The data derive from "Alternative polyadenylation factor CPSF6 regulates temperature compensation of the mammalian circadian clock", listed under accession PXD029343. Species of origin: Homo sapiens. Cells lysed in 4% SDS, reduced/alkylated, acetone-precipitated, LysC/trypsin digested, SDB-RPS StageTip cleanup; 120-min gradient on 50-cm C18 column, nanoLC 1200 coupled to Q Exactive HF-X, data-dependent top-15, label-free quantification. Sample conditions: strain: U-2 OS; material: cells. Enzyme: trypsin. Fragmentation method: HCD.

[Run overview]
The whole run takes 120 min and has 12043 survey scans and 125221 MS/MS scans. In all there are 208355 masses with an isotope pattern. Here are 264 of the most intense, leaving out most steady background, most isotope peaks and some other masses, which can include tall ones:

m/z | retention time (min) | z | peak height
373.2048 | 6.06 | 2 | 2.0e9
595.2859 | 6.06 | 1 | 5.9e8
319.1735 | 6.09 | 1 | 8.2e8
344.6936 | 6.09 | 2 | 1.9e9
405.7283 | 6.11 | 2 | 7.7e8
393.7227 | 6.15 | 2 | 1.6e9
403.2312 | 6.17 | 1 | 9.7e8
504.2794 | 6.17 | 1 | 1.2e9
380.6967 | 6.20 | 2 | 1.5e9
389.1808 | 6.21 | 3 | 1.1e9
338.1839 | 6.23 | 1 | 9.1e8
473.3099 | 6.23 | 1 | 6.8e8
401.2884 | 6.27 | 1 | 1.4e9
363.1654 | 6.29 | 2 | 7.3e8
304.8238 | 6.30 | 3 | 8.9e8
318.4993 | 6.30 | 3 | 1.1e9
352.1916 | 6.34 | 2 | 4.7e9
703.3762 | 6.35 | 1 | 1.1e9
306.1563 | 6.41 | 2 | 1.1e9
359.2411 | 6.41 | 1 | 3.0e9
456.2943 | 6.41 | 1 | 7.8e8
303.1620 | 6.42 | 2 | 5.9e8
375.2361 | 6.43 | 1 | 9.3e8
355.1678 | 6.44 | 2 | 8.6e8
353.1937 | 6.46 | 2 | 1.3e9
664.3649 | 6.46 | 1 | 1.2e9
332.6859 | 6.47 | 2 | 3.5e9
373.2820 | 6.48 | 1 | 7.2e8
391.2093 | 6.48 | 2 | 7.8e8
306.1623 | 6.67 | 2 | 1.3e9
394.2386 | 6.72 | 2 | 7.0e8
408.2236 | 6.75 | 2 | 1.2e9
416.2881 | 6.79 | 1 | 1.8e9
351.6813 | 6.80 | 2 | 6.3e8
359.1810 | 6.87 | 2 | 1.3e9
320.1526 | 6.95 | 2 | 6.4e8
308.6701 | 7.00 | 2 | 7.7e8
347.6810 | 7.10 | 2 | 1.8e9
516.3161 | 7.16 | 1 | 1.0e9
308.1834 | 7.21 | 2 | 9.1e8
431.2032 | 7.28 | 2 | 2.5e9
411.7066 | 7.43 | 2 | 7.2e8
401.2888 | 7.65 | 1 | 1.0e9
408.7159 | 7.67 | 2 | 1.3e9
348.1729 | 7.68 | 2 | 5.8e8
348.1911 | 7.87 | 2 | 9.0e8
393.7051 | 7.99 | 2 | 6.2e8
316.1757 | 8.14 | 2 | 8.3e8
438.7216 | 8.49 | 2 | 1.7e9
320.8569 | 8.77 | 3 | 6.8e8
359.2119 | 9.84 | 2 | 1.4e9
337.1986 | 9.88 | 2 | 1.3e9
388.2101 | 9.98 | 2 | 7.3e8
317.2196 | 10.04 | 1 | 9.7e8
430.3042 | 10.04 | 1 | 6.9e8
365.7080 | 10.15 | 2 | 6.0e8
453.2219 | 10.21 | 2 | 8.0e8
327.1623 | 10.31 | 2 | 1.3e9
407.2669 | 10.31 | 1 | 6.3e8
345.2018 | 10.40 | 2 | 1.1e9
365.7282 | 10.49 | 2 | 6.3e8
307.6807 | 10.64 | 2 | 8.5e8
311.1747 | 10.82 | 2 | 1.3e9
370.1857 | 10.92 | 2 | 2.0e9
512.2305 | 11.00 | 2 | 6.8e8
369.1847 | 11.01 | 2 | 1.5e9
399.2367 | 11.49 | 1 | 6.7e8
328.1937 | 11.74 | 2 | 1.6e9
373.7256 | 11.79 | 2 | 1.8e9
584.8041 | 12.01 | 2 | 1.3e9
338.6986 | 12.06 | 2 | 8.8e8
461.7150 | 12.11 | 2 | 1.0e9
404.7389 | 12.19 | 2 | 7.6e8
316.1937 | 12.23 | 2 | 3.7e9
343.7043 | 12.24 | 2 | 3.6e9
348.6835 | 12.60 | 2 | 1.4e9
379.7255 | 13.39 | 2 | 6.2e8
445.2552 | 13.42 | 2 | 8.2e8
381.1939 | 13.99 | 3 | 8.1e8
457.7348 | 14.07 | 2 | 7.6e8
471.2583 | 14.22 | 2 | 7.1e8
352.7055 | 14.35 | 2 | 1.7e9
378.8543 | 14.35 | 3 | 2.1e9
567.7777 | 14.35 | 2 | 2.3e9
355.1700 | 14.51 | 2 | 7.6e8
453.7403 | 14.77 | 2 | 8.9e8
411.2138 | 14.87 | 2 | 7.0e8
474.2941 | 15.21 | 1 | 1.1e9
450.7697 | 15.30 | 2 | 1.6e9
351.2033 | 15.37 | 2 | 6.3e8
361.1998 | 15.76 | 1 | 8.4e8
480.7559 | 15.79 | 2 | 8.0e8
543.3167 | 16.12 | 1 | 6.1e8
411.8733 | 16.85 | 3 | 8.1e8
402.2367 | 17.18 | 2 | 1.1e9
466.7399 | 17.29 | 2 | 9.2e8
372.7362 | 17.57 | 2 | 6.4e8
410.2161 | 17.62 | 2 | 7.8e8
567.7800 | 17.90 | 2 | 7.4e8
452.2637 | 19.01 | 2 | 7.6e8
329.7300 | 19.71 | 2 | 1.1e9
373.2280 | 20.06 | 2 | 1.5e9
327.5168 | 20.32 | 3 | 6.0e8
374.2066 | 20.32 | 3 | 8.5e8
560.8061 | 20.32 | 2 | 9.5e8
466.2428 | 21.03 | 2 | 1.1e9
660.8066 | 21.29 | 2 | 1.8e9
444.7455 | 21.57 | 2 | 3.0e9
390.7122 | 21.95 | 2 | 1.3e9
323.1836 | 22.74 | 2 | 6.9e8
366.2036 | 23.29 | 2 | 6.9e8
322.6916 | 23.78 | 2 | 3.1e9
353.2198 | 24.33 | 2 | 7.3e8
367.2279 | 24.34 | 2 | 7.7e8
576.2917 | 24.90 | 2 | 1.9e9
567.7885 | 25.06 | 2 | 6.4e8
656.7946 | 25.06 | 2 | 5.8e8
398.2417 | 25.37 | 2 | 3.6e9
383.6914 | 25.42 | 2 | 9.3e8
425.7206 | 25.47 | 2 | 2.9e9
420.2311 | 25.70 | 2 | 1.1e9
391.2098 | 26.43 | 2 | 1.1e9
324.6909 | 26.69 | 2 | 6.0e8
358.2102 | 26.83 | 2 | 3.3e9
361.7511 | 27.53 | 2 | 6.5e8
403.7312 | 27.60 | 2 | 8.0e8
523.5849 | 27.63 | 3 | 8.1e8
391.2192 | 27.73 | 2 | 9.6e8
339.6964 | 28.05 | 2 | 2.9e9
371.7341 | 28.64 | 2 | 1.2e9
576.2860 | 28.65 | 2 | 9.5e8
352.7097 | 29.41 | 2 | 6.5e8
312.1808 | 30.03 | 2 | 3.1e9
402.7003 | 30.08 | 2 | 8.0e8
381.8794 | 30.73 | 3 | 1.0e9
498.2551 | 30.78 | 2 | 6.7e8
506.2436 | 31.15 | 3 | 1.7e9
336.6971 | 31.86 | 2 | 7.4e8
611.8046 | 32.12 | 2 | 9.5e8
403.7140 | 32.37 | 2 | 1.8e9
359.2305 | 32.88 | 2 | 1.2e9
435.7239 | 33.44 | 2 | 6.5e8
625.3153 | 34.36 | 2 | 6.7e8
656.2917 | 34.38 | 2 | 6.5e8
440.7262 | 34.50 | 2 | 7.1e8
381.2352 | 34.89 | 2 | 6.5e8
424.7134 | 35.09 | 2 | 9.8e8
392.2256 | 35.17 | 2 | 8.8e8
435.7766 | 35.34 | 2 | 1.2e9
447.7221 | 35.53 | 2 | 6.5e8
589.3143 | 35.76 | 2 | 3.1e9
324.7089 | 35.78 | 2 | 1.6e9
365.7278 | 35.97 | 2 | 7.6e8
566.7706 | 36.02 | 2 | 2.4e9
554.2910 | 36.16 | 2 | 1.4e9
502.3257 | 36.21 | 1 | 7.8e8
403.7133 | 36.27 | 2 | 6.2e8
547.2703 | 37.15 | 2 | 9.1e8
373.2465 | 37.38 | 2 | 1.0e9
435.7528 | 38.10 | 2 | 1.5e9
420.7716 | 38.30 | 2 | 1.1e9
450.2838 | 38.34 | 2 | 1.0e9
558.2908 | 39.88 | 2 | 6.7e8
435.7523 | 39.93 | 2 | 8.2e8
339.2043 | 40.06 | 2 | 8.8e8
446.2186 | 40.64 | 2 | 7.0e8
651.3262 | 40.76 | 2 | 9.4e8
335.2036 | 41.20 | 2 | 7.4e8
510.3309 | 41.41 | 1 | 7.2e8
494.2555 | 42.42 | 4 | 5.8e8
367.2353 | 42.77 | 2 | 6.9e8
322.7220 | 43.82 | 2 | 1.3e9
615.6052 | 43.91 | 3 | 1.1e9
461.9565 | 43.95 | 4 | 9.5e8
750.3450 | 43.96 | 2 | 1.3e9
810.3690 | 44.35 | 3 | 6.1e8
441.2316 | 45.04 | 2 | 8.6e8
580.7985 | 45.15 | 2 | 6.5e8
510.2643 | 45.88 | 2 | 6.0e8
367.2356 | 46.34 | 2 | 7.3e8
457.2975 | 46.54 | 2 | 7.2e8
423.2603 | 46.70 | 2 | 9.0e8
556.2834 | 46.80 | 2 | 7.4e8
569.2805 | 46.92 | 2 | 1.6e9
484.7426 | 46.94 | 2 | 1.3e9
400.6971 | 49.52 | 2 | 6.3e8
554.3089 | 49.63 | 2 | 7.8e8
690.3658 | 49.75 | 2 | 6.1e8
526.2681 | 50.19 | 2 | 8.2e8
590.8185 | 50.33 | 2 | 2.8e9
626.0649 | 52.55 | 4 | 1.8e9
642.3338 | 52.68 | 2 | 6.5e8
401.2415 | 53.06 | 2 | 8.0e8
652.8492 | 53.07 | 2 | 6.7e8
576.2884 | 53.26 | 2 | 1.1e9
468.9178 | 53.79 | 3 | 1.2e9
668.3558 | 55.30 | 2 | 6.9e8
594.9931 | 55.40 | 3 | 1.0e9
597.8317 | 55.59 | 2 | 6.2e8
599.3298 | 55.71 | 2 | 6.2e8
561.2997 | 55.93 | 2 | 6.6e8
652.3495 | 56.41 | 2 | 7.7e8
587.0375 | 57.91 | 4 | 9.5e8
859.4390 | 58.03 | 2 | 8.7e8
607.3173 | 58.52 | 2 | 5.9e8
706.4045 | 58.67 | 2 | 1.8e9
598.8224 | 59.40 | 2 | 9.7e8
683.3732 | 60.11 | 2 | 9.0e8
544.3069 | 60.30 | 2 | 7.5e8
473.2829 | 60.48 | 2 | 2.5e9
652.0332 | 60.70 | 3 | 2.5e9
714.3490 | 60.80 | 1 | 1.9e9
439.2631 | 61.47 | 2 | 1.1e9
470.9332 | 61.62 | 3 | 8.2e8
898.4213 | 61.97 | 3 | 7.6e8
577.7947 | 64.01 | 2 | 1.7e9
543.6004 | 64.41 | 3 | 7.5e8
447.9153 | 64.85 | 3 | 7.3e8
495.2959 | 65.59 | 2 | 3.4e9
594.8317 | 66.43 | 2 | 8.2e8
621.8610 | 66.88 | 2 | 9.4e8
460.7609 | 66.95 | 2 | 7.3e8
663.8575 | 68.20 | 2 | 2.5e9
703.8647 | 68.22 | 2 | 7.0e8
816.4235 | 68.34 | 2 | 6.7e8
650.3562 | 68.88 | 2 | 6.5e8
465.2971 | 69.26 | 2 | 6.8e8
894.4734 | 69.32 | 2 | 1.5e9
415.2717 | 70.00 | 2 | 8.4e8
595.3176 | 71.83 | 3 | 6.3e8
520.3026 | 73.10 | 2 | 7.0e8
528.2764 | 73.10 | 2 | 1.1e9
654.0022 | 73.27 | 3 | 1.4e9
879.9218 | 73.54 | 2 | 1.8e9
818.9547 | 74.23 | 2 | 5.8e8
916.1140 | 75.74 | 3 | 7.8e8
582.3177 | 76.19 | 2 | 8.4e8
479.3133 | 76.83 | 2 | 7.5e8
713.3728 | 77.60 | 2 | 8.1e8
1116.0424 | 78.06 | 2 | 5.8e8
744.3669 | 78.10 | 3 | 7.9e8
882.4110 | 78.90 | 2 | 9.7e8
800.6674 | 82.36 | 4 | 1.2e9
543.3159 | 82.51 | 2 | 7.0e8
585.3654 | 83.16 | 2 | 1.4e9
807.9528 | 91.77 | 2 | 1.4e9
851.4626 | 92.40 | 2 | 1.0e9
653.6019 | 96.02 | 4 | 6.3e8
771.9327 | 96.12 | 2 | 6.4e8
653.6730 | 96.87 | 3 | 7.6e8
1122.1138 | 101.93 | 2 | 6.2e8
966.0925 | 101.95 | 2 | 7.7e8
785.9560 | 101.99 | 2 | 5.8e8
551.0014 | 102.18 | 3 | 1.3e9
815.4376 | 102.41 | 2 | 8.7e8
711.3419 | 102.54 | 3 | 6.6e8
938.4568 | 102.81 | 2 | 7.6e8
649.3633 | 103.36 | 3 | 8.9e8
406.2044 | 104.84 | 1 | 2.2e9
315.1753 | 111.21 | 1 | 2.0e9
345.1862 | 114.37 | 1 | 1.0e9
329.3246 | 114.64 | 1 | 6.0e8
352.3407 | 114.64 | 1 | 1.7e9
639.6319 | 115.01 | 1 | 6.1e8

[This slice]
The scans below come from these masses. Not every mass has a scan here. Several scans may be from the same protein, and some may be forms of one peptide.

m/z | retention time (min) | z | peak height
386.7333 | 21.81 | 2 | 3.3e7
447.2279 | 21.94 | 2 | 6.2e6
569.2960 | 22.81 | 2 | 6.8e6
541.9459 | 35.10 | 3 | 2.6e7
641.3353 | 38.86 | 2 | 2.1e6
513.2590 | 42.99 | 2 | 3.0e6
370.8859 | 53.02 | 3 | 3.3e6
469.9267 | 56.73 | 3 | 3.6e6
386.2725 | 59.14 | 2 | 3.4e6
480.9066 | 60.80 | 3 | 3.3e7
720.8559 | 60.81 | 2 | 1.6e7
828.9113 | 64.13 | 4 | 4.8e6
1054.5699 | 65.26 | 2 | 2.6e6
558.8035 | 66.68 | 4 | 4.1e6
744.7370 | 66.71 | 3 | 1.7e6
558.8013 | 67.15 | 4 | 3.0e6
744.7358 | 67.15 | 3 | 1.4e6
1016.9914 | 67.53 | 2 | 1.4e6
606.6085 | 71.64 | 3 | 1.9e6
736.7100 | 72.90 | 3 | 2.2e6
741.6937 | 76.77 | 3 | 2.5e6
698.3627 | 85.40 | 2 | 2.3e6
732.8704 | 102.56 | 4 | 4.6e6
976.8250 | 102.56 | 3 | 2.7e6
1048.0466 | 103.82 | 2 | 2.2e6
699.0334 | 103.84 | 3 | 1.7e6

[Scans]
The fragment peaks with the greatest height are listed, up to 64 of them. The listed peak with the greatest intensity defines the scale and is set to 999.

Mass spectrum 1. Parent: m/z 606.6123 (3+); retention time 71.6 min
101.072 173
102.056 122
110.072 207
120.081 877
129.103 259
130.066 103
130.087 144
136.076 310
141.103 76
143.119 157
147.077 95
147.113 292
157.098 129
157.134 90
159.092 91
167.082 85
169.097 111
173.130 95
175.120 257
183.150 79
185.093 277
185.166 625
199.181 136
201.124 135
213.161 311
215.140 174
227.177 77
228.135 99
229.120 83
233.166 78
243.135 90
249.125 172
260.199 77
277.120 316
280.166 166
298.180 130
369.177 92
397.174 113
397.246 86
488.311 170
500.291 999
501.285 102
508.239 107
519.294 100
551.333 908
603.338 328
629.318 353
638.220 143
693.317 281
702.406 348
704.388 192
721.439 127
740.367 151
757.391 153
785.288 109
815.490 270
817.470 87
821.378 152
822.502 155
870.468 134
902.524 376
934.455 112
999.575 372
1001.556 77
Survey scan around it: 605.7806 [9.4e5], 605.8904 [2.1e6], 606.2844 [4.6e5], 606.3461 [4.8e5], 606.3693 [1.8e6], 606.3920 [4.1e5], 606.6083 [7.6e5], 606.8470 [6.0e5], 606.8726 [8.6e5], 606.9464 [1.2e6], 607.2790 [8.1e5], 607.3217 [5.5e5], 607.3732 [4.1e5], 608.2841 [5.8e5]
ID: IDDMM[Dioxidation]FVLQGQWM[Oxidation]R, 0.35; else IDDM[Dioxidation]MFVLQGQWM[Oxidation]R, 0.30
The fragments leave the site open.
Identified fragments (best match): 101.072 -> imm(Q) | 120.081 -> imm(F) | 159.092 -> imm(W) | 175.120 -> y_1 | 201.124 -> a_2 | 229.120 -> b_2 | 508.239 -> y_3 | 629.318 -> y_5-64 | 638.220 -> b_5 | 693.317 -> y_5 | 785.288 -> b_6 | 821.378 -> y_6 | 870.468 -> y_7-64 | 934.455 -> y_7

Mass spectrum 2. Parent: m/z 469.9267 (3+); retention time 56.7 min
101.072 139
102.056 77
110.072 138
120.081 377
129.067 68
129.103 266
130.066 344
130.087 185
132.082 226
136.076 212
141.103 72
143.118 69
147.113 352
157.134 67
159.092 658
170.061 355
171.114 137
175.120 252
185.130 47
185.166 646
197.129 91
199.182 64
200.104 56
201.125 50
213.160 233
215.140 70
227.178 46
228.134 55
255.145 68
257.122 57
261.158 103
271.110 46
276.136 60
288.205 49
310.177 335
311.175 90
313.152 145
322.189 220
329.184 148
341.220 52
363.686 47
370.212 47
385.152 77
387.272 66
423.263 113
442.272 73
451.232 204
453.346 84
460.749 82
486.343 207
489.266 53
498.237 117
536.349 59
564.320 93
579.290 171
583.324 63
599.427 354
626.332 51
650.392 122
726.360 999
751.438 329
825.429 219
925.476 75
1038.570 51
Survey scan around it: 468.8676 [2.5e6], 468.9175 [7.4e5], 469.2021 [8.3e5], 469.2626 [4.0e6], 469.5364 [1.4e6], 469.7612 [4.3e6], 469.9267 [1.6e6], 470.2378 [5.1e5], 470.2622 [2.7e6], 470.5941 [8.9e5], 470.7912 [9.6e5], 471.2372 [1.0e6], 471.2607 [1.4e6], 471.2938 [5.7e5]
ID: LGAQLADLHLDNK, 0.90
Identified fragments: 101.072 -> imm(Q) | 110.072 -> imm(H) | 129.103 -> y_1-18 | 130.087 -> y_1-17 | 143.118 -> a_2 | 147.113 -> y_1 | 171.114 -> b_2 | 261.158 -> y_2 | 370.212 -> b_4 | 489.266 -> y_4 | 626.332 -> y_5 | 925.476 -> y_8 | 1038.570 -> y_9
Apparently also in the isolation window: IVFQEFR [z=2] - 175.120 -> y_1 | 213.160 -> b_2 | 322.189 -> y_2 | 451.232 -> y_3 | 579.290 -> y_4 | 726.360 -> y_5 | 825.429 -> y_6

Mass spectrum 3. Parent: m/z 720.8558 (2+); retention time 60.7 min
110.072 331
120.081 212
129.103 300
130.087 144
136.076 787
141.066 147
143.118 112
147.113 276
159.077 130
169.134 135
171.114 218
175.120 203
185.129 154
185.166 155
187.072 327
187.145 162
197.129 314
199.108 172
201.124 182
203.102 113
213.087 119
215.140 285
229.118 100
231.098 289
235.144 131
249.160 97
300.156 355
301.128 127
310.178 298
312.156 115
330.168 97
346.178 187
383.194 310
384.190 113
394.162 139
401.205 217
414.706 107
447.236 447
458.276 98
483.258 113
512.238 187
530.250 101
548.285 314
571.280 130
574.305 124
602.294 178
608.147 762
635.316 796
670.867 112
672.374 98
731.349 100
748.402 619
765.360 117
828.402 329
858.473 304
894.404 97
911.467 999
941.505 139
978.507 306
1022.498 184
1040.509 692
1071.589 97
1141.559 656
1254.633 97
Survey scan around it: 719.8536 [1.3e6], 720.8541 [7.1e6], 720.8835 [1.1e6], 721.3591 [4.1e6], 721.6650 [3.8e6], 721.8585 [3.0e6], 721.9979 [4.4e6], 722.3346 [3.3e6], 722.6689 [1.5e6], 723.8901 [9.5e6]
ID: ADLTEYLSTHYK, 0.99
Identified fragments: 110.072 -> imm(H) | 129.103 -> y_1-18 | 130.087 -> y_1-17 | 136.076 -> imm(Y) | 147.113 -> y_1 | 159.077 -> a_2 | 187.072 -> b_2 | 187.145 -> int LT-28 | 197.129 -> int LT-18 | 201.124 -> int LS | 203.102 -> int TE-28 | 213.087 -> int TE-18 | 215.140 -> int LT | 229.118 -> int DL | 231.098 -> int TE | 300.156 -> b_3 | 310.178 -> y_2 | 312.156 -> int DLT-18 | 330.168 -> int DLT | 383.194 -> b_4-18 | 394.162 -> int TEY | 401.205 -> b_4 | 447.236 -> y_3 | 512.238 -> b_5-18 | 530.250 -> b_5 | 548.285 -> y_4 | 571.280 -> y_9^2 | 635.316 -> y_5 | 748.402 -> y_6 | 911.467 -> y_7 | 1022.498 -> y_8-18 | 1040.509 -> y_8 | 1141.559 -> y_9 | 1254.633 -> y_10

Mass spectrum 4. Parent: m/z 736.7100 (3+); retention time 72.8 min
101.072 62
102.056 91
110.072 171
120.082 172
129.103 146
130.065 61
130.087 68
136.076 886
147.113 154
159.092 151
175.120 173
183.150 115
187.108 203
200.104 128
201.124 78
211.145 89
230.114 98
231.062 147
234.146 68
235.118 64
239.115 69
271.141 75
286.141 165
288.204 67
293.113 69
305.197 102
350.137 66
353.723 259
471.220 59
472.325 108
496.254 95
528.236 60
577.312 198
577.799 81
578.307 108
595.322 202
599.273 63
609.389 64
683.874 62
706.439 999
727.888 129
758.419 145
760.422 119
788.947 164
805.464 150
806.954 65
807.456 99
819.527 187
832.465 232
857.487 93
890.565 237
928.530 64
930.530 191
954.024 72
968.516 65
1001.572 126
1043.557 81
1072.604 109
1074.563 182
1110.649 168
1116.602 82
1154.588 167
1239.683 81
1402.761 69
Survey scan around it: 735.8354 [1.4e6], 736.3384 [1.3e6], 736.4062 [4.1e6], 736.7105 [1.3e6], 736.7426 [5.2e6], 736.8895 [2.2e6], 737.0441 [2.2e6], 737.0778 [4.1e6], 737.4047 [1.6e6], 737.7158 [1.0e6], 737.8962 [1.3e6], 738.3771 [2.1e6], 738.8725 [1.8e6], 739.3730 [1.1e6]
ID: DDAGWSPLHIAASAGRDEIVK, 0.90
Identified fragments: 102.056 -> imm(E) | 110.072 -> imm(H) | 129.103 -> y_1-18 | 130.087 -> y_1-17 | 147.113 -> y_1 | 159.092 -> imm(W) | 231.062 -> b_2 | 683.874 -> y_13^2 | 788.947 -> y_15^2 | 832.465 -> y_16^2 | 954.024 -> y_18^2 | 1116.602 -> y_11
Apparently also in the isolation window: GAAAEAAGILQDAVSK [z=2] - 200.104 -> b_3 | 234.146 -> y_2 | 271.141 -> b_4 | 471.220 -> b_6 | 760.422 -> y_7 | 930.530 -> y_9 | 1001.572 -> y_10 | 1072.604 -> y_11

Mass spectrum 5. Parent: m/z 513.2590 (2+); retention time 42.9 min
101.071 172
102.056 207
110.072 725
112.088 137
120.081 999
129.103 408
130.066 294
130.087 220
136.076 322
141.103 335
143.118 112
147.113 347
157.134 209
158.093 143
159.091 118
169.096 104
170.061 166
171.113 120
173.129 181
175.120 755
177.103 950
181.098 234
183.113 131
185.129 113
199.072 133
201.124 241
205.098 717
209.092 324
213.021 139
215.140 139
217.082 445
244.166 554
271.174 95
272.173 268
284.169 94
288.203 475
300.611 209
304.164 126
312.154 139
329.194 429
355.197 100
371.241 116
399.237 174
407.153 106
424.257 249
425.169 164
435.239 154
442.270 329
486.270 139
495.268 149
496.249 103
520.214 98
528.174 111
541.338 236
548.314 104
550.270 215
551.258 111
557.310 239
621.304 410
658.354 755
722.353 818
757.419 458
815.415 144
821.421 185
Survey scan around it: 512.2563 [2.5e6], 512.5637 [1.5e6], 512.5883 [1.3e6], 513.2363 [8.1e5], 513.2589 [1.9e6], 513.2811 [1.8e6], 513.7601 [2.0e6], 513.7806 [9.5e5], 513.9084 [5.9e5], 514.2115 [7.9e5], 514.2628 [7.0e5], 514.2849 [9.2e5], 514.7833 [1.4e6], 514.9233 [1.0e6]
ID: GFVTADM[Oxidation]IR, 0.99
Identified fragments: 112.088 -> imm(R-17) | 120.081 -> imm(F) | 158.093 -> y_1-17 | 175.120 -> y_1 | 177.103 -> a_2 | 205.098 -> b_2 | 271.174 -> y_2-17 | 288.203 -> y_2 | 304.164 -> b_3 | 371.241 -> y_3-64 | 435.239 -> y_3 | 486.270 -> y_4-64 | 550.270 -> y_4 | 557.310 -> y_5-64 | 621.304 -> y_5 | 658.354 -> y_6-64 | 722.353 -> y_6 | 757.419 -> y_7-64 | 821.421 -> y_7

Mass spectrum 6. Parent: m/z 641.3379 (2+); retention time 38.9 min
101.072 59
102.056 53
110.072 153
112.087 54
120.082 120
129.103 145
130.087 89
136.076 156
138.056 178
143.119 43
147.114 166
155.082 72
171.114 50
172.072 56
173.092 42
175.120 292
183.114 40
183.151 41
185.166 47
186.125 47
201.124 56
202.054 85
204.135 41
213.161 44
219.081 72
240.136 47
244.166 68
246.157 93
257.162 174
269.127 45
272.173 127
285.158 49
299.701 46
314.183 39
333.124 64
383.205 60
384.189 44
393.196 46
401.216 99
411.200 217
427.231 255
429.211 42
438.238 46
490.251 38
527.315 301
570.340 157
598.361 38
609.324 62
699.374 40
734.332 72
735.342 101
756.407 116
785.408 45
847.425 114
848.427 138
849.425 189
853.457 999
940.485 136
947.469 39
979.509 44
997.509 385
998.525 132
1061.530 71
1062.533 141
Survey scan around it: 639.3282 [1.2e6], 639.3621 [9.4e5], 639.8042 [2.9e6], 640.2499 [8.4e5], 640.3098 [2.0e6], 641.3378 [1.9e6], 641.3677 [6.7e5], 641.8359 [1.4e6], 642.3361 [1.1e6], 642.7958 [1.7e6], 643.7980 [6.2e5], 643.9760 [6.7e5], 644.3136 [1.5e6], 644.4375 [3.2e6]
ID: GGGLGSPGEGGALPR, 0.99
Identified fragments: 102.056 -> imm(E) | 112.087 -> imm(R-17) | 143.119 -> int GL-28 | 155.082 -> int PG | 171.114 -> int GL | 172.072 -> b_3 | 175.120 -> y_1 | 257.162 -> a_4 | 272.173 -> y_2 | 285.158 -> b_4 | 401.216 -> a_6 | 411.200 -> b_6-18 | 427.231 -> y_9^2 | 429.211 -> b_6 | 490.251 -> y_11-18^2 | 570.340 -> y_6 | 756.407 -> y_8 | 853.457 -> y_9 | 940.485 -> y_10 | 997.509 -> y_11

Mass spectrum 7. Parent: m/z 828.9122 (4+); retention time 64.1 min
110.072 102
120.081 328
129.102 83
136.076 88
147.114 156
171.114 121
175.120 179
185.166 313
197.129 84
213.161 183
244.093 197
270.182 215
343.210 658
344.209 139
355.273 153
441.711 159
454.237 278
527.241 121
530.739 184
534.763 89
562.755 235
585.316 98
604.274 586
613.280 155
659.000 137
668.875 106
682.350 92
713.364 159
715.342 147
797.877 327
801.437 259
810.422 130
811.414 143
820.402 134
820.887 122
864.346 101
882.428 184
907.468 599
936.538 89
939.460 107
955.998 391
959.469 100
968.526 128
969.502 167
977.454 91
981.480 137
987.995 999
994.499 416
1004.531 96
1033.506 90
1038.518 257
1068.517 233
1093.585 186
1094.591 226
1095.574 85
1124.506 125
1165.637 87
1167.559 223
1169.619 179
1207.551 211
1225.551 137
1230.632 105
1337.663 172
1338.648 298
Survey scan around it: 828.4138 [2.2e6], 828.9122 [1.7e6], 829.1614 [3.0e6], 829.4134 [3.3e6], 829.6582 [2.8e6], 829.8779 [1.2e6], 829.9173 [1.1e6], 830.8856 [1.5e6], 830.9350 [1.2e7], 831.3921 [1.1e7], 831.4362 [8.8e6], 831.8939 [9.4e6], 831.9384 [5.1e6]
ID: FPVPHN[Deamidated]GSSEATLPAQM[Oxidation]STLHVSPPPSADPAR, 0.75
Identified fragments: 110.072 -> imm(H) | 120.081 -> imm(F) | 175.120 -> y_1 | 197.129 -> int PV | 343.210 -> y_3 | 454.237 -> y_9^2 | 527.241 -> b_10^2 | 562.755 -> b_11^2 | 604.274 -> b_12-18^2 | 613.280 -> b_12^2 | 659.000 -> y_19^3 | 713.364 -> y_7 | 810.422 -> y_8 | 907.468 -> y_9 | 939.460 -> y_18^2 | 955.998 -> y_19-64^2 | 987.995 -> y_19^2 | 994.499 -> y_10 | 1093.585 -> y_11 | 1094.591 -> y_11 isotope | 1124.506 -> b_11 | 1207.551 -> b_12-18 | 1225.551 -> b_12 | 1230.632 -> y_12 | 1338.648 -> b_13

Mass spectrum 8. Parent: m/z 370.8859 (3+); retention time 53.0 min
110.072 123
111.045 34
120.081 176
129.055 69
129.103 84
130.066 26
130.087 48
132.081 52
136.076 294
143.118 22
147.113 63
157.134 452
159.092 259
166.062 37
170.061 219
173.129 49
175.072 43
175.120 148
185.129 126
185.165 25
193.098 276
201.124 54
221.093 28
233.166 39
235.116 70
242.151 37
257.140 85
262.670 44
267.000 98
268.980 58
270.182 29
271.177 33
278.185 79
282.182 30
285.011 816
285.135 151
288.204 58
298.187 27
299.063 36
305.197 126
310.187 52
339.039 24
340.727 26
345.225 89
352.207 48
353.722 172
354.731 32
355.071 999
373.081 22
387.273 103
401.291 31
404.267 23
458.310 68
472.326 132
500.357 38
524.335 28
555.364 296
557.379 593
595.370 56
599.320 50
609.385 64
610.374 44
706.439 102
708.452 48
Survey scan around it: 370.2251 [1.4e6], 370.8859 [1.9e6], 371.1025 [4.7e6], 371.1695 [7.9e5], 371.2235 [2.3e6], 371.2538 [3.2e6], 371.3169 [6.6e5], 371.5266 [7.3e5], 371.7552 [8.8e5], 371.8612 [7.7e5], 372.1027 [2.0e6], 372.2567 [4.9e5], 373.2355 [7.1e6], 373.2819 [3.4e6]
ID: DSTVLAHVLR, 0.90
Identified fragments: 110.072 -> imm(H) | 175.072 -> a_2 | 175.120 -> y_1 | 262.670 -> y_4^2 | 271.177 -> y_2-17 | 288.204 -> y_2 | 298.187 -> y_5^2 | 354.731 -> y_6^2 | 387.273 -> y_3 | 404.267 -> y_7^2 | 524.335 -> y_4 | 595.370 -> y_5 | 708.452 -> y_6

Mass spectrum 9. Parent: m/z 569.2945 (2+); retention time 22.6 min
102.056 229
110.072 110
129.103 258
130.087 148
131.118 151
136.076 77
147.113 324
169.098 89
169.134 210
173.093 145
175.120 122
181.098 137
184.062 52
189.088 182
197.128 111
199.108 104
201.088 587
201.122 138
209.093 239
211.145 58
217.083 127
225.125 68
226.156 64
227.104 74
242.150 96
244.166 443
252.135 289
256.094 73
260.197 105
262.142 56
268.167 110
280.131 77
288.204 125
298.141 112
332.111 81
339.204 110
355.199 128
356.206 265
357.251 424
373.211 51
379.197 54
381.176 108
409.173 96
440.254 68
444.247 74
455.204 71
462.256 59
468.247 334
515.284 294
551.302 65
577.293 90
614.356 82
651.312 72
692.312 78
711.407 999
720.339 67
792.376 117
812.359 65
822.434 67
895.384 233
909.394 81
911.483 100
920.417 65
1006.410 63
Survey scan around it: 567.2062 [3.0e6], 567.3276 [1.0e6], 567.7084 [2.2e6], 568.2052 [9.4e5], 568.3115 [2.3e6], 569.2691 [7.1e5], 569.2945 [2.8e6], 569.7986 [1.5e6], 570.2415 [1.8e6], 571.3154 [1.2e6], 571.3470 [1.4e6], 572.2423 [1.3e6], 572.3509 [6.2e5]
ID: EPAEPVAAEPK, 0.99
Identified fragments: 102.056 -> a_1 | 129.103 -> y_1-18 | 130.087 -> y_1-17 | 147.113 -> y_1 | 169.098 -> int PA | 169.134 -> int PV-28 | 173.093 -> int AE-28 | 197.128 -> int PV | 199.108 -> a_2 | 201.088 -> int AE | 209.093 -> b_2-18 | 226.156 -> y_2-18 | 227.104 -> b_2 | 242.150 -> int VAA | 244.166 -> y_2 | 268.167 -> int PVA | 280.131 -> b_3-18 | 298.141 -> b_3 | 339.204 -> int PVAA | 355.199 -> y_3-18 | 356.206 -> y_7^2 | 373.211 -> y_3 | 409.173 -> b_4-18 | 444.247 -> y_4 | 468.247 -> int PVAAE | 515.284 -> y_5 | 614.356 -> y_6 | 711.407 -> y_7 | 822.434 -> y_8-18 | 911.483 -> y_9

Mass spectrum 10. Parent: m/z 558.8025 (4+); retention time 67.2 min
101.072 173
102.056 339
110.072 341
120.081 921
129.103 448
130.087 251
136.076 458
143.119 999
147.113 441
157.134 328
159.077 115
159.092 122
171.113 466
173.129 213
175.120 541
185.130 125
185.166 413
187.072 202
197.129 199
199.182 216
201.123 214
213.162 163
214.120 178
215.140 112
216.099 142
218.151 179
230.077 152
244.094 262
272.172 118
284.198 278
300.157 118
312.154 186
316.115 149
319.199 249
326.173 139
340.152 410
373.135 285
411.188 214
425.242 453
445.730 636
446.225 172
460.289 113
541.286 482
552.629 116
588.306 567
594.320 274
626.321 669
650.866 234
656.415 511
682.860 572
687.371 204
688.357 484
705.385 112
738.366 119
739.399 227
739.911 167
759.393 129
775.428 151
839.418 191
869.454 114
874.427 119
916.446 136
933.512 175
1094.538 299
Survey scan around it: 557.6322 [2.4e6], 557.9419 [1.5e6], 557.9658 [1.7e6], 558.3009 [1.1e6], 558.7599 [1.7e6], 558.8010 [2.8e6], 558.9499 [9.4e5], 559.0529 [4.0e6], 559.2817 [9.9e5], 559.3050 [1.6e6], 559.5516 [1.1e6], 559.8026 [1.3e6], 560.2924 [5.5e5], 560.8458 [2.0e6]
ID: GLLVNEEILGNQIHM[Oxidation]HVTAK, 0.90
Identified fragments: 101.072 -> imm(Q) | 102.056 -> imm(E) | 110.072 -> imm(H) | 129.103 -> y_1-18 | 130.087 -> y_1-17 | 143.119 -> a_2 | 147.113 -> y_1 | 171.113 -> b_2 | 201.123 -> y_2-17 | 218.151 -> y_2 | 284.198 -> b_3 | 319.199 -> y_3 | 373.135 -> int NEE | 594.320 -> y_11-64^2 | 626.321 -> y_11^2 | 650.866 -> y_12-64^2 | 682.860 -> y_12^2 | 738.366 -> b_7-17 | 739.399 -> y_13^2 | 775.428 -> y_7-64 | 839.418 -> y_7

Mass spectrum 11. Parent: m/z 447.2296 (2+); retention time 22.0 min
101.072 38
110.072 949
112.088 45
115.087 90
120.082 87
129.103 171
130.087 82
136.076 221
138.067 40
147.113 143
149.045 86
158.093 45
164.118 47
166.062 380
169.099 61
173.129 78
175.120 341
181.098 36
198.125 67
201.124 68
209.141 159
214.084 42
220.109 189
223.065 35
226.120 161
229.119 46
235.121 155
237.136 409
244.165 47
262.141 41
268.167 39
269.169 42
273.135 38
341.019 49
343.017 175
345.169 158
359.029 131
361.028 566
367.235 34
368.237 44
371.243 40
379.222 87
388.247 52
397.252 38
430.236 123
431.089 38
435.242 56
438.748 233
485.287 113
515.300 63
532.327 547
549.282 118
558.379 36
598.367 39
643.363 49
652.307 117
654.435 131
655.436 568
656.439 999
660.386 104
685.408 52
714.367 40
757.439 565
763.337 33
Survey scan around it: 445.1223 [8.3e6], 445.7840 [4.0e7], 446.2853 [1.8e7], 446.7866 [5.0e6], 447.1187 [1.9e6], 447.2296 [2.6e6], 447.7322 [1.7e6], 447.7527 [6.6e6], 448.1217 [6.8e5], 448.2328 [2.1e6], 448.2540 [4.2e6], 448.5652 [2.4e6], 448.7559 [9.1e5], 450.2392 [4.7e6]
ID: GSSLNIM[Oxidation]R, 0.90
Identified fragments: 112.088 -> imm(R-17) | 158.093 -> y_1-17 | 175.120 -> y_1 | 214.084 -> b_3-18 | 371.243 -> y_3-64 | 435.242 -> y_3 | 549.282 -> y_4 | 598.367 -> y_5-64

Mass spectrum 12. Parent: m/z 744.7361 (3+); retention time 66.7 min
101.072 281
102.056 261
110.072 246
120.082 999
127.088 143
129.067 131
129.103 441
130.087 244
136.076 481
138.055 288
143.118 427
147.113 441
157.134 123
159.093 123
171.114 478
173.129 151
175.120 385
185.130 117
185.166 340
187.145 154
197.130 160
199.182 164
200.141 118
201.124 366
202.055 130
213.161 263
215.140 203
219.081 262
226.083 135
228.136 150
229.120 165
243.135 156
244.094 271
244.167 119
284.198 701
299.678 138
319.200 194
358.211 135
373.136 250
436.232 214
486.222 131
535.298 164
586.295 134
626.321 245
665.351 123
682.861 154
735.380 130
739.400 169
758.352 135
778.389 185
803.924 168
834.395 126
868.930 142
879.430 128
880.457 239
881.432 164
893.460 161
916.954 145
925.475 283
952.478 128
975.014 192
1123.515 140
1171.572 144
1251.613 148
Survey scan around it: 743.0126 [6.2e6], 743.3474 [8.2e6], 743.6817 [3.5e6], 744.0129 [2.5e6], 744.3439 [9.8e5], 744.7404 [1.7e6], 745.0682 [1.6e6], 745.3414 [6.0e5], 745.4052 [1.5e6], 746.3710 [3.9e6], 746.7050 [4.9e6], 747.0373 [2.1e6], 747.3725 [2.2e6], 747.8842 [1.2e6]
Same neutral mass as scan 10, at another charge. Shared peaks include scan 10's b_2, b_3, y_1, y_3, y_11^2, y_12^2 and y_13^2.
ID: GLLVNEEILGNQIHM[Oxidation]HVTAK, 0.90
Identified fragments: 101.072 -> imm(Q) | 102.056 -> imm(E) | 110.072 -> imm(H) | 129.103 -> y_1-18 | 130.087 -> y_1-17 | 143.118 -> a_2 | 147.113 -> y_1 | 171.114 -> b_2 | 200.141 -> y_2-18 | 201.124 -> y_2-17 | 284.198 -> b_3 | 319.200 -> y_3 | 373.136 -> int NEE | 486.222 -> int NEEI | 626.321 -> y_11^2 | 682.861 -> y_12^2 | 739.400 -> y_13^2 | 803.924 -> y_14^2 | 916.954 -> y_16-17^2 | 925.475 -> y_16^2 | 975.014 -> y_17^2 | 1251.613 -> y_11

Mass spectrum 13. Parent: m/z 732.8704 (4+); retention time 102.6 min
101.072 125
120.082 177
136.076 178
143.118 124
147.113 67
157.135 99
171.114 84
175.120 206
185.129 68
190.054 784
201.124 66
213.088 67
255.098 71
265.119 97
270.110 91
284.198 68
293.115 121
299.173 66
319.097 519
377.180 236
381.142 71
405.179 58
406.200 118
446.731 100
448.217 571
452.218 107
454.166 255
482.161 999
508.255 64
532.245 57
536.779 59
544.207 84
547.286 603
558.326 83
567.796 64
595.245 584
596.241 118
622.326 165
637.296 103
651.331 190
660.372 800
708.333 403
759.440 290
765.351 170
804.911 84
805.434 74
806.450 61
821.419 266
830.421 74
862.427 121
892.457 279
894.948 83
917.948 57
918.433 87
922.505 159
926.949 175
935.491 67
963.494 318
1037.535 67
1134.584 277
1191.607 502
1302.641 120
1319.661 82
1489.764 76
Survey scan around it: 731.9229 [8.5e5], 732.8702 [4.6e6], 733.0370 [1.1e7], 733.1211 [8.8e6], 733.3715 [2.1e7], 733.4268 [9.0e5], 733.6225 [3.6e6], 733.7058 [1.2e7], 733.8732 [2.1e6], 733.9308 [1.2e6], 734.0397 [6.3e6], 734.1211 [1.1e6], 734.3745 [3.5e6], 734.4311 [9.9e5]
ID: AADHLEALAAIEDFFLEHEALGISM[Oxidation]AK, 0.99
Identified fragments: 120.082 -> imm(F) | 147.113 -> y_1 | 201.124 -> y_2-17 | 284.198 -> int LGI | 405.179 -> int GISM[Oxidation] | 446.731 -> b_9^2 | 452.218 -> y_4 | 508.255 -> b_5 | 536.779 -> y_10^2 | 558.326 -> y_6-64 | 622.326 -> y_6 | 637.296 -> b_6 | 708.333 -> b_7 | 804.911 -> y_14^2 | 806.450 -> y_8 | 821.419 -> b_8 | 830.421 -> y_15-64^2 | 862.427 -> y_15^2 | 892.457 -> b_9 | 894.948 -> y_16-64^2 | 917.948 -> y_16-18^2 | 918.433 -> y_16-17^2 | 926.949 -> y_16^2 | 935.491 -> y_9 | 963.494 -> b_10 | 1302.641 -> b_13-18

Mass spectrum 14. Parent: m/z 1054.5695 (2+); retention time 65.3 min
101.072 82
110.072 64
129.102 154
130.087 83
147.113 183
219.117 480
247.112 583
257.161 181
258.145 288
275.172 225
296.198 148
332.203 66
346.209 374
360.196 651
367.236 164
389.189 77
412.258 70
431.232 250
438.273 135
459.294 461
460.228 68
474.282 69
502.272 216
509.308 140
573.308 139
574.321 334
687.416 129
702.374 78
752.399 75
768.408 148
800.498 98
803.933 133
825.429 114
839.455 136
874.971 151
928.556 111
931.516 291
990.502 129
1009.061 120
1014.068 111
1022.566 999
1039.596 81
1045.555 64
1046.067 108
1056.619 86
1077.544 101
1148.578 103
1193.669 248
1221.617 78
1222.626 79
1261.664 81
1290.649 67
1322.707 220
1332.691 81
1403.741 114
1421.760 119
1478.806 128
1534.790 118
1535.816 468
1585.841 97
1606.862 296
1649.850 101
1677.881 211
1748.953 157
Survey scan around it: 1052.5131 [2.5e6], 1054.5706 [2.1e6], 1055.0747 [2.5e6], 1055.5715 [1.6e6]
ID: M[Oxidation]VLAAAGGVEHQQLLDLAQK, 0.99
Identified fragments: 101.072 -> imm(Q) | 110.072 -> imm(H) | 129.102 -> y_1-18 | 130.087 -> y_1-17 | 147.113 -> y_1 | 219.117 -> a_2 | 247.112 -> b_2 | 257.161 -> y_2-18 | 258.145 -> y_2-17 | 275.172 -> y_2 | 296.198 -> b_3-64 | 332.203 -> a_3 | 346.209 -> y_3 | 360.196 -> b_3 | 367.236 -> b_4-64 | 431.232 -> b_4 | 438.273 -> b_5-64 | 459.294 -> y_4 | 502.272 -> b_5 | 509.308 -> b_6-64 | 573.308 -> b_6 | 574.321 -> y_5 | 687.416 -> y_6 | 768.408 -> y_14^2 | 800.498 -> y_7 | 803.933 -> y_15^2 | 825.429 -> b_16^2 | 839.455 -> y_16^2 | 874.971 -> y_17^2 | 928.556 -> y_8 | 931.516 -> y_18^2 | 1022.566 -> p-64^2 | 1039.596 -> y_9-17 | 1045.555 -> p-18^2 | 1046.067 -> p-17^2 | 1056.619 -> y_9 | 1193.669 -> y_10 | 1290.649 -> b_13-18 | 1322.707 -> y_11 | 1421.760 -> y_12 | 1478.806 -> y_13 | 1534.790 -> b_15 | 1535.816 -> y_14 | 1585.841 -> b_16-64 | 1606.862 -> y_15 | 1649.850 -> b_16 | 1677.881 -> y_16 | 1748.953 -> y_17

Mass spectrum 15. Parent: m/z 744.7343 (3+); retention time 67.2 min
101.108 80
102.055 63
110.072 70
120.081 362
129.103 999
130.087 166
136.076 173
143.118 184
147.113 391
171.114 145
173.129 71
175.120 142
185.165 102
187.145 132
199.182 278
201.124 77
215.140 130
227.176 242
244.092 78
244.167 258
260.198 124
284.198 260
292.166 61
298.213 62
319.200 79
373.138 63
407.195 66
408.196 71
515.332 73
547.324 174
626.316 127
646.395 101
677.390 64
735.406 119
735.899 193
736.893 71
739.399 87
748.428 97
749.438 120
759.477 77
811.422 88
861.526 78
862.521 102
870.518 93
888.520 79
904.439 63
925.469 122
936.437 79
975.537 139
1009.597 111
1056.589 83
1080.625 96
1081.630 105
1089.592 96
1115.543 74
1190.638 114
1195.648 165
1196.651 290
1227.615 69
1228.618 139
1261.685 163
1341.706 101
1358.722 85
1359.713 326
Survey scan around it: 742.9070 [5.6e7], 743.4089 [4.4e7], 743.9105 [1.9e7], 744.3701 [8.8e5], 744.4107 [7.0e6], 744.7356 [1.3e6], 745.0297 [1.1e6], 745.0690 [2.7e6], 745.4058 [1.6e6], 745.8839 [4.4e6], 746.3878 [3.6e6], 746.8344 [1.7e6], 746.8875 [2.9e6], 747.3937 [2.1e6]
Same neutral mass as scan 10, at another charge and at about the same time. Recurring here: that scan's b_2, b_3, y_1, y_3, y_11^2 and y_13^2.
ID: GLLVNEEILGNQIHM[Oxidation]HVTAK, 0.90
Identified fragments: 101.108 -> imm(K) | 102.055 -> imm(E) | 110.072 -> imm(H) | 129.103 -> y_1-18 | 130.087 -> y_1-17 | 143.118 -> a_2 | 147.113 -> y_1 | 171.114 -> b_2 | 201.124 -> y_2-17 | 284.198 -> b_3 | 319.200 -> y_3 | 626.316 -> y_11^2 | 739.399 -> y_13^2 | 925.469 -> y_16^2

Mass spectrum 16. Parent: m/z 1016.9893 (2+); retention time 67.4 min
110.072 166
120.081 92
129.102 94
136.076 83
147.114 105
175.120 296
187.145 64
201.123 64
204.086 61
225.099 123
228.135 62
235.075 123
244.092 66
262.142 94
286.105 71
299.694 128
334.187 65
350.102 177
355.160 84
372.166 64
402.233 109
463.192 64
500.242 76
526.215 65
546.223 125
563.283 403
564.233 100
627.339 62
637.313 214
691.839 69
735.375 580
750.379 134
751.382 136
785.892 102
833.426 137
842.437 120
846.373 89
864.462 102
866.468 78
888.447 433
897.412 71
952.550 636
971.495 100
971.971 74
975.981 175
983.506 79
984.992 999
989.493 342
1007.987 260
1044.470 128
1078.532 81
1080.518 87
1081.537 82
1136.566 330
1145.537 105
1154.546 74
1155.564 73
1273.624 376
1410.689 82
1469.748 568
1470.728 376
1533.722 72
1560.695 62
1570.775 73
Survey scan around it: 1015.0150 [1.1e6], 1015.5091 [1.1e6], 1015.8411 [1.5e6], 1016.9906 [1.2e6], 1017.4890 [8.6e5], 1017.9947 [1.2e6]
ID: M[Oxidation]SDLTPVHFTPLDSSVDR, 0.99
Identified fragments: 110.072 -> imm(H) | 120.081 -> imm(F) | 175.120 -> y_1 | 235.075 -> b_2 | 286.105 -> b_3-64 | 334.187 -> int PVH | 350.102 -> b_3 | 463.192 -> b_4 | 546.223 -> b_5-18 | 563.283 -> y_5 | 564.233 -> b_5 | 637.313 -> y_11^2 | 735.375 -> y_13^2 | 785.892 -> y_14^2 | 833.426 -> y_15-18^2 | 842.437 -> y_15^2 | 888.447 -> y_8 | 897.412 -> b_8 | 971.495 -> y_9-18 | 984.992 -> p-64^2 | 989.493 -> y_9 | 1007.987 -> p-18^2 | 1044.470 -> b_9 | 1081.537 -> b_10-64 | 1136.566 -> y_10 | 1145.537 -> b_10 | 1273.624 -> y_11 | 1469.748 -> y_13 | 1570.775 -> y_14

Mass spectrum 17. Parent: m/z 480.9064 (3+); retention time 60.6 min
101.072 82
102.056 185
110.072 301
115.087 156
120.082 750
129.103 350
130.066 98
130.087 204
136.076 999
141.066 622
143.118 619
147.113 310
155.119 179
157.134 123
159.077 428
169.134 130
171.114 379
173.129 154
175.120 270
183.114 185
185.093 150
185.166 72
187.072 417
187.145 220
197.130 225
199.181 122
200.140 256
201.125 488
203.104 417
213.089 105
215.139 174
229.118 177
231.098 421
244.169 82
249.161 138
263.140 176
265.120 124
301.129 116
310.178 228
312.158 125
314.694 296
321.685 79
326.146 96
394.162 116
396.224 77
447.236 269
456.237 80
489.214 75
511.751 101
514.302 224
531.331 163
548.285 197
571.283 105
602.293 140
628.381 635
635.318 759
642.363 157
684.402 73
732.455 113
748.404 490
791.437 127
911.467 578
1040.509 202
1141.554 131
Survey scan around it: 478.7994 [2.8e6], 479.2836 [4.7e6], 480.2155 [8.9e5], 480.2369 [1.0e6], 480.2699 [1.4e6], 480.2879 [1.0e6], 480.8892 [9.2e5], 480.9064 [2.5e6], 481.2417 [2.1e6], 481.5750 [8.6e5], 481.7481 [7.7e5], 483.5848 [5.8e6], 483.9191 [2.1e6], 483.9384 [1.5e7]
The same neutral mass as scan 3, in a different charge state and at about the same time. Recurring here: scan 3's y_3, y_4, y_5, y_6, y_7, y_8, y_9 and y_9^2.
ID: ADLTEYLSTHYK, 0.99
Identified fragments: 102.056 -> imm(E) | 110.072 -> imm(H) | 129.103 -> y_1-18 | 130.087 -> y_1-17 | 136.076 -> imm(Y) | 147.113 -> y_1 | 159.077 -> a_2 | 187.072 -> b_2 | 310.178 -> y_2 | 326.146 -> int STH | 394.162 -> int TEY | 447.236 -> y_3 | 456.237 -> y_7^2 | 489.214 -> int STHY | 511.751 -> y_8-18^2 | 548.285 -> y_4 | 571.283 -> y_9^2 | 635.318 -> y_5 | 748.404 -> y_6 | 911.467 -> y_7 | 1040.509 -> y_8 | 1141.554 -> y_9

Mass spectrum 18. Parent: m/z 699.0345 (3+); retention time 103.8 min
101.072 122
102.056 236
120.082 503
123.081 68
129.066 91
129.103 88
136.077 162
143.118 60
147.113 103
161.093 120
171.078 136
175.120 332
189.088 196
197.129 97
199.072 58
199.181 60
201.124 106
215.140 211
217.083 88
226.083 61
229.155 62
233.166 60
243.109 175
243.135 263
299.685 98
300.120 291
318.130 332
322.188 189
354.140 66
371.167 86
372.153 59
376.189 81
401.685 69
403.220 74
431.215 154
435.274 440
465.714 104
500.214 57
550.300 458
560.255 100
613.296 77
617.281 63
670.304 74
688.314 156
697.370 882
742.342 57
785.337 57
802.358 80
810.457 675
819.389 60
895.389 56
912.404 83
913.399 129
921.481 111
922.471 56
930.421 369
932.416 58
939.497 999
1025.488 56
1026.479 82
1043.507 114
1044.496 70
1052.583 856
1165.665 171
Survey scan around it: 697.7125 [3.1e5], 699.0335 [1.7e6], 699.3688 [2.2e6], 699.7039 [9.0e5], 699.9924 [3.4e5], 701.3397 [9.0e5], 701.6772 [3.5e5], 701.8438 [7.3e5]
ID: TSEIEGANQLLELFDLFR, 0.99
Identified fragments: 101.072 -> imm(Q) | 102.056 -> imm(E) | 120.082 -> imm(F) | 129.066 -> int GA | 161.093 -> a_2 | 171.078 -> b_2-18 | 175.120 -> y_1 | 189.088 -> b_2 | 199.072 -> int SE-18 | 215.140 -> int EI-28 | 217.083 -> int SE | 243.109 -> int NQ | 243.135 -> int EI | 300.120 -> b_3-18 | 318.130 -> b_3 | 322.188 -> y_2 | 371.167 -> int GANQ | 372.153 -> int EGAN | 376.189 -> int LFD | 403.220 -> a_4 | 431.215 -> b_4 | 435.274 -> y_3 | 550.300 -> y_4 | 560.255 -> b_5 | 617.281 -> b_6 | 670.304 -> b_7-18 | 688.314 -> b_7 | 697.370 -> y_5 | 785.337 -> b_8-17 | 802.358 -> b_8 | 810.457 -> y_6 | 912.404 -> b_9-18 | 913.399 -> b_9-17 | 921.481 -> y_7-18 | 922.471 -> y_7-17 | 930.421 -> b_9 | 939.497 -> y_7 | 1025.488 -> b_10-18 | 1026.479 -> b_10-17 | 1043.507 -> b_10 | 1052.583 -> y_8 | 1165.665 -> y_9

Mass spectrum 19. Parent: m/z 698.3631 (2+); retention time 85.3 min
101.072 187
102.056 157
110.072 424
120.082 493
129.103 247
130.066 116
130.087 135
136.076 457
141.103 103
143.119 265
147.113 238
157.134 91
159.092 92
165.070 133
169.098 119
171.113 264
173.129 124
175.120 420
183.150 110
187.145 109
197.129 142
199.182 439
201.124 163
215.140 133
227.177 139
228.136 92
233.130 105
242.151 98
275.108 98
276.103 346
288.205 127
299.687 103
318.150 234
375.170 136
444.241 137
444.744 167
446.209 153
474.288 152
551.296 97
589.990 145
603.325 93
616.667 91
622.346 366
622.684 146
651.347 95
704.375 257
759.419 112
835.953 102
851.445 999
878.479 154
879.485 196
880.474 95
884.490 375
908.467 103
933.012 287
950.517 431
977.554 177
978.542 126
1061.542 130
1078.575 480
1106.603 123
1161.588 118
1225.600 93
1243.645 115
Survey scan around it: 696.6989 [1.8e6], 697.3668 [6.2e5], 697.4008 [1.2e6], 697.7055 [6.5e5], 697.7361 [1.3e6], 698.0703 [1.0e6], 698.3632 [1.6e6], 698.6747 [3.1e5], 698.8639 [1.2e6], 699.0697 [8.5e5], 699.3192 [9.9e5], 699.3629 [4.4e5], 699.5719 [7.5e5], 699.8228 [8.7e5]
ID: AVM[Oxidation]QVFTEWLR, 0.99
Identified fragments: 101.072 -> imm(Q) | 102.056 -> imm(E) | 120.082 -> imm(F) | 143.119 -> a_2 | 159.092 -> imm(W) | 171.113 -> b_2 | 175.120 -> y_1 | 288.205 -> y_2 | 318.150 -> b_3 | 375.170 -> int VM[Oxidation]Q | 446.209 -> b_4 | 474.288 -> y_3 | 603.325 -> y_4 | 704.375 -> y_5 | 851.445 -> y_6 | 950.517 -> y_7 | 1061.542 -> y_8-17 | 1078.575 -> y_8 | 1225.600 -> y_9

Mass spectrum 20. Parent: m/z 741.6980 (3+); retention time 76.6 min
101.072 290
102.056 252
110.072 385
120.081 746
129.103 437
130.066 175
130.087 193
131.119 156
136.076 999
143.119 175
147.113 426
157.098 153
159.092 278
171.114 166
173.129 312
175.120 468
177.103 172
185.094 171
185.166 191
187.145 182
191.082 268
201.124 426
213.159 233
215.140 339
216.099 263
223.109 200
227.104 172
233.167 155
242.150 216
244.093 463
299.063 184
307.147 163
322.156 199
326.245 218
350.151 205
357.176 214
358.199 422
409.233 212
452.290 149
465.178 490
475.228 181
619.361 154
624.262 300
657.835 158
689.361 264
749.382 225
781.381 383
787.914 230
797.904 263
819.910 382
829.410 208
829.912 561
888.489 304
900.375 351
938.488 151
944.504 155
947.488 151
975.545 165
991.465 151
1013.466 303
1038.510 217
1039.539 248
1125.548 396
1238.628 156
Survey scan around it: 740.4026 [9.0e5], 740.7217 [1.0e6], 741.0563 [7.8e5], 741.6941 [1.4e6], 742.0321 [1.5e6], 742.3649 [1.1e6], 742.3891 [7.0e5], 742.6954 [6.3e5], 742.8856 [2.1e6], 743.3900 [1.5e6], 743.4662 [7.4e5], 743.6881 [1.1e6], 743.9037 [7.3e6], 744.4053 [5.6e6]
ID: AGEQAQPPGDQEPEAVLAM[Oxidation]LR, 0.60
Identified fragments: 101.072 -> a_2 | 102.056 -> imm(E) | 175.120 -> y_1 | 619.361 -> y_5 | 787.914 -> y_15-64^2 | 819.910 -> y_15^2

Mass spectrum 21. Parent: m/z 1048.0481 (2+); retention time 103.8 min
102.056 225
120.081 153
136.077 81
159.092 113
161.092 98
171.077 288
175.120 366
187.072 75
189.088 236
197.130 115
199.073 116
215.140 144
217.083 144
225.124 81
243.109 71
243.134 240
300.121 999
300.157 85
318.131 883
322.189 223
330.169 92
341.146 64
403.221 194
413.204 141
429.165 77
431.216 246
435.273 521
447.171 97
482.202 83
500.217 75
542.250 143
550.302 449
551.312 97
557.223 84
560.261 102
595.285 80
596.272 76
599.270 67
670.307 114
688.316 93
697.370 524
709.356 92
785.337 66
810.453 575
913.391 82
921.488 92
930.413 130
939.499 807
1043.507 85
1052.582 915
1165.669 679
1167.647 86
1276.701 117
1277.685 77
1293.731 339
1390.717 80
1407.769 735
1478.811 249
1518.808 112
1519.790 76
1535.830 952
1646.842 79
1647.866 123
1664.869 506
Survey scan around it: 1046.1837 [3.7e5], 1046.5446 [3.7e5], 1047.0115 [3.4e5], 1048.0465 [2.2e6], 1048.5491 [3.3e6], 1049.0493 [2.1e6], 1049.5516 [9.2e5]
The same neutral mass as scan 18, at another charge and at about the same time. Shared peaks include that scan's y_2, y_3, y_4, y_5, y_6, y_7, y_8 and y_9.
ID: TSEIEGANQLLELFDLFR, 0.99
Identified fragments: 102.056 -> imm(E) | 120.081 -> imm(F) | 161.092 -> a_2 | 171.077 -> b_2-18 | 175.120 -> y_1 | 187.072 -> int EG | 189.088 -> b_2 | 199.073 -> int SE-18 | 215.140 -> int EI-28 | 217.083 -> int SE | 225.124 -> int EI-18 | 243.109 -> int NQ | 243.134 -> int EI | 300.121 -> b_3-18 | 300.157 -> int IEG | 318.131 -> b_3 | 322.189 -> y_2 | 330.169 -> int SEI | 403.221 -> a_4 | 413.204 -> b_4-18 | 431.216 -> b_4 | 435.273 -> y_3 | 542.250 -> b_5-18 | 550.302 -> y_4 | 560.261 -> b_5 | 599.270 -> b_6-18 | 670.307 -> b_7-18 | 688.316 -> b_7 | 697.370 -> y_5 | 785.337 -> b_8-17 | 810.453 -> y_6 | 913.391 -> b_9-17 | 921.488 -> y_7-18 | 930.413 -> b_9 | 939.499 -> y_7 | 1043.507 -> b_10 | 1052.582 -> y_8 | 1165.669 -> y_9 | 1276.701 -> y_10-17 | 1293.731 -> y_10 | 1407.769 -> y_11 | 1478.811 -> y_12 | 1518.808 -> y_13-17 | 1535.830 -> y_13 | 1664.869 -> y_14

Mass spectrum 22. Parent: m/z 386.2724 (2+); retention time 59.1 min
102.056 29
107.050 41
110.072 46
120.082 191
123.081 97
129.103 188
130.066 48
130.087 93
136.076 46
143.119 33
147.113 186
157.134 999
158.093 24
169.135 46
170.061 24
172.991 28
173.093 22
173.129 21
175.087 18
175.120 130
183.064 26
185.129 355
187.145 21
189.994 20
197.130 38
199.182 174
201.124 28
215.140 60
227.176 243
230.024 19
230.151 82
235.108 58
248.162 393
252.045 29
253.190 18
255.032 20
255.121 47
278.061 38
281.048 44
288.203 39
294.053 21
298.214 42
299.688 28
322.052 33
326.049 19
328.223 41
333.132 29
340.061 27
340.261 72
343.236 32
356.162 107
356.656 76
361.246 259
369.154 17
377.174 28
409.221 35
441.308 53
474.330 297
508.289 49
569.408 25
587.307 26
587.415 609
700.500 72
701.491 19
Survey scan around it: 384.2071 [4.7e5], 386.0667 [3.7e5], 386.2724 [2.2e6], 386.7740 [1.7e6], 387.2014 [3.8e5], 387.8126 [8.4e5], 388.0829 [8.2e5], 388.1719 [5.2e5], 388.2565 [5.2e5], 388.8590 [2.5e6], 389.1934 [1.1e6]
ID: no reliable match

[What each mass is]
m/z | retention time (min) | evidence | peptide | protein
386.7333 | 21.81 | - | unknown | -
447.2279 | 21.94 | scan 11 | GSSLNIM[Oxidation]R | FN3KRP
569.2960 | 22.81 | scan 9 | EPAEPVAAEPK | PDLIM4
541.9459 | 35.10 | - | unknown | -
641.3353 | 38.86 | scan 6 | GGGLGSPGEGGALPR | CTU1
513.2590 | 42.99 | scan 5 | GFVTADM[Oxidation]IR | CYB5R1
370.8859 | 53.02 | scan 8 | DSTVLAHVLR | CTU1
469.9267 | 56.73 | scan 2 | LGAQLADLHLDNK | FN3KRP
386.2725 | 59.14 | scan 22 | unknown | -
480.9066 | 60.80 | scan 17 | ADLTEYLSTHYK | UQCRC1
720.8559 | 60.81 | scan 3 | ADLTEYLSTHYK | UQCRC1
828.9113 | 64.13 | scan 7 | FPVPHN[Deamidated]GSSEATLPAQM[Oxidation]STLHVSPPPSADPAR (uncertain) | PDLIM4, if the peptide is right
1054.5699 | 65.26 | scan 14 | M[Oxidation]VLAAAGGVEHQQLLDLAQK | UQCRC1
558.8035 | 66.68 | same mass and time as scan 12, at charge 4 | GLLVNEEILGNQIHM[Oxidation]HVTAK | EIF2B5
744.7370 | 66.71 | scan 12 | GLLVNEEILGNQIHM[Oxidation]HVTAK | EIF2B5
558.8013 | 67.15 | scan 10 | GLLVNEEILGNQIHM[Oxidation]HVTAK | EIF2B5
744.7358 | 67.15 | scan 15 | GLLVNEEILGNQIHM[Oxidation]HVTAK | EIF2B5
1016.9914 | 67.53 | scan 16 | M[Oxidation]SDLTPVHFTPLDSSVDR | NOSIP
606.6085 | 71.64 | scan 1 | IDDMM[Dioxidation]FVLQGQWM[Oxidation]R (only a guess) | UQCRC1, if the peptide is right
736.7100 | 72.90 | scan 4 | DDAGWSPLHIAASAGRDEIVK | PSMD10
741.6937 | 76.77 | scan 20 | AGEQAQPPGDQEPEAVLAM[Oxidation]LR (uncertain) | BRAT1, if the peptide is right
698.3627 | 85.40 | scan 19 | AVM[Oxidation]QVFTEWLR | BRAT1
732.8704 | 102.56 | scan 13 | AADHLEALAAIEDFFLEHEALGISM[Oxidation]AK | EIF2B5
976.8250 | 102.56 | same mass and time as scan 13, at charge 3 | AADHLEALAAIEDFFLEHEALGISM[Oxidation]AK | EIF2B5
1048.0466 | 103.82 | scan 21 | TSEIEGANQLLELFDLFR | MDP1
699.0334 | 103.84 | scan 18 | TSEIEGANQLLELFDLFR | MDP1

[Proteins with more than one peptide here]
- Scans 2 and 11: 2 peptides of Ketosamine-3-kinase (FN3KRP, Q9HA64). These scans cover residues 103-115 and 298-305 of its 309 residues.
- Scans 3, 14 and 17: 2 peptides of Cytochrome b-c1 complex subunit 1, mitochondrial (UQCRC1, P31930). These scans cover residues 214-225 and 229-248 of its 480 residues. Scan 1 may belong here too.
- Scans 6 and 8: 2 peptides of Cytoplasmic tRNA 2-thiolation protein 1 (CTU1, Q7Z7A3). These scans cover residues 63-72 and 195-209 of its 348 residues.
- Scans 10, 12, 13 and 15: 2 peptides of Translation initiation factor eIF2B subunit epsilon (EIF2B5, Q13144). These scans cover residues 275-294 and 639-665 of its 721 residues.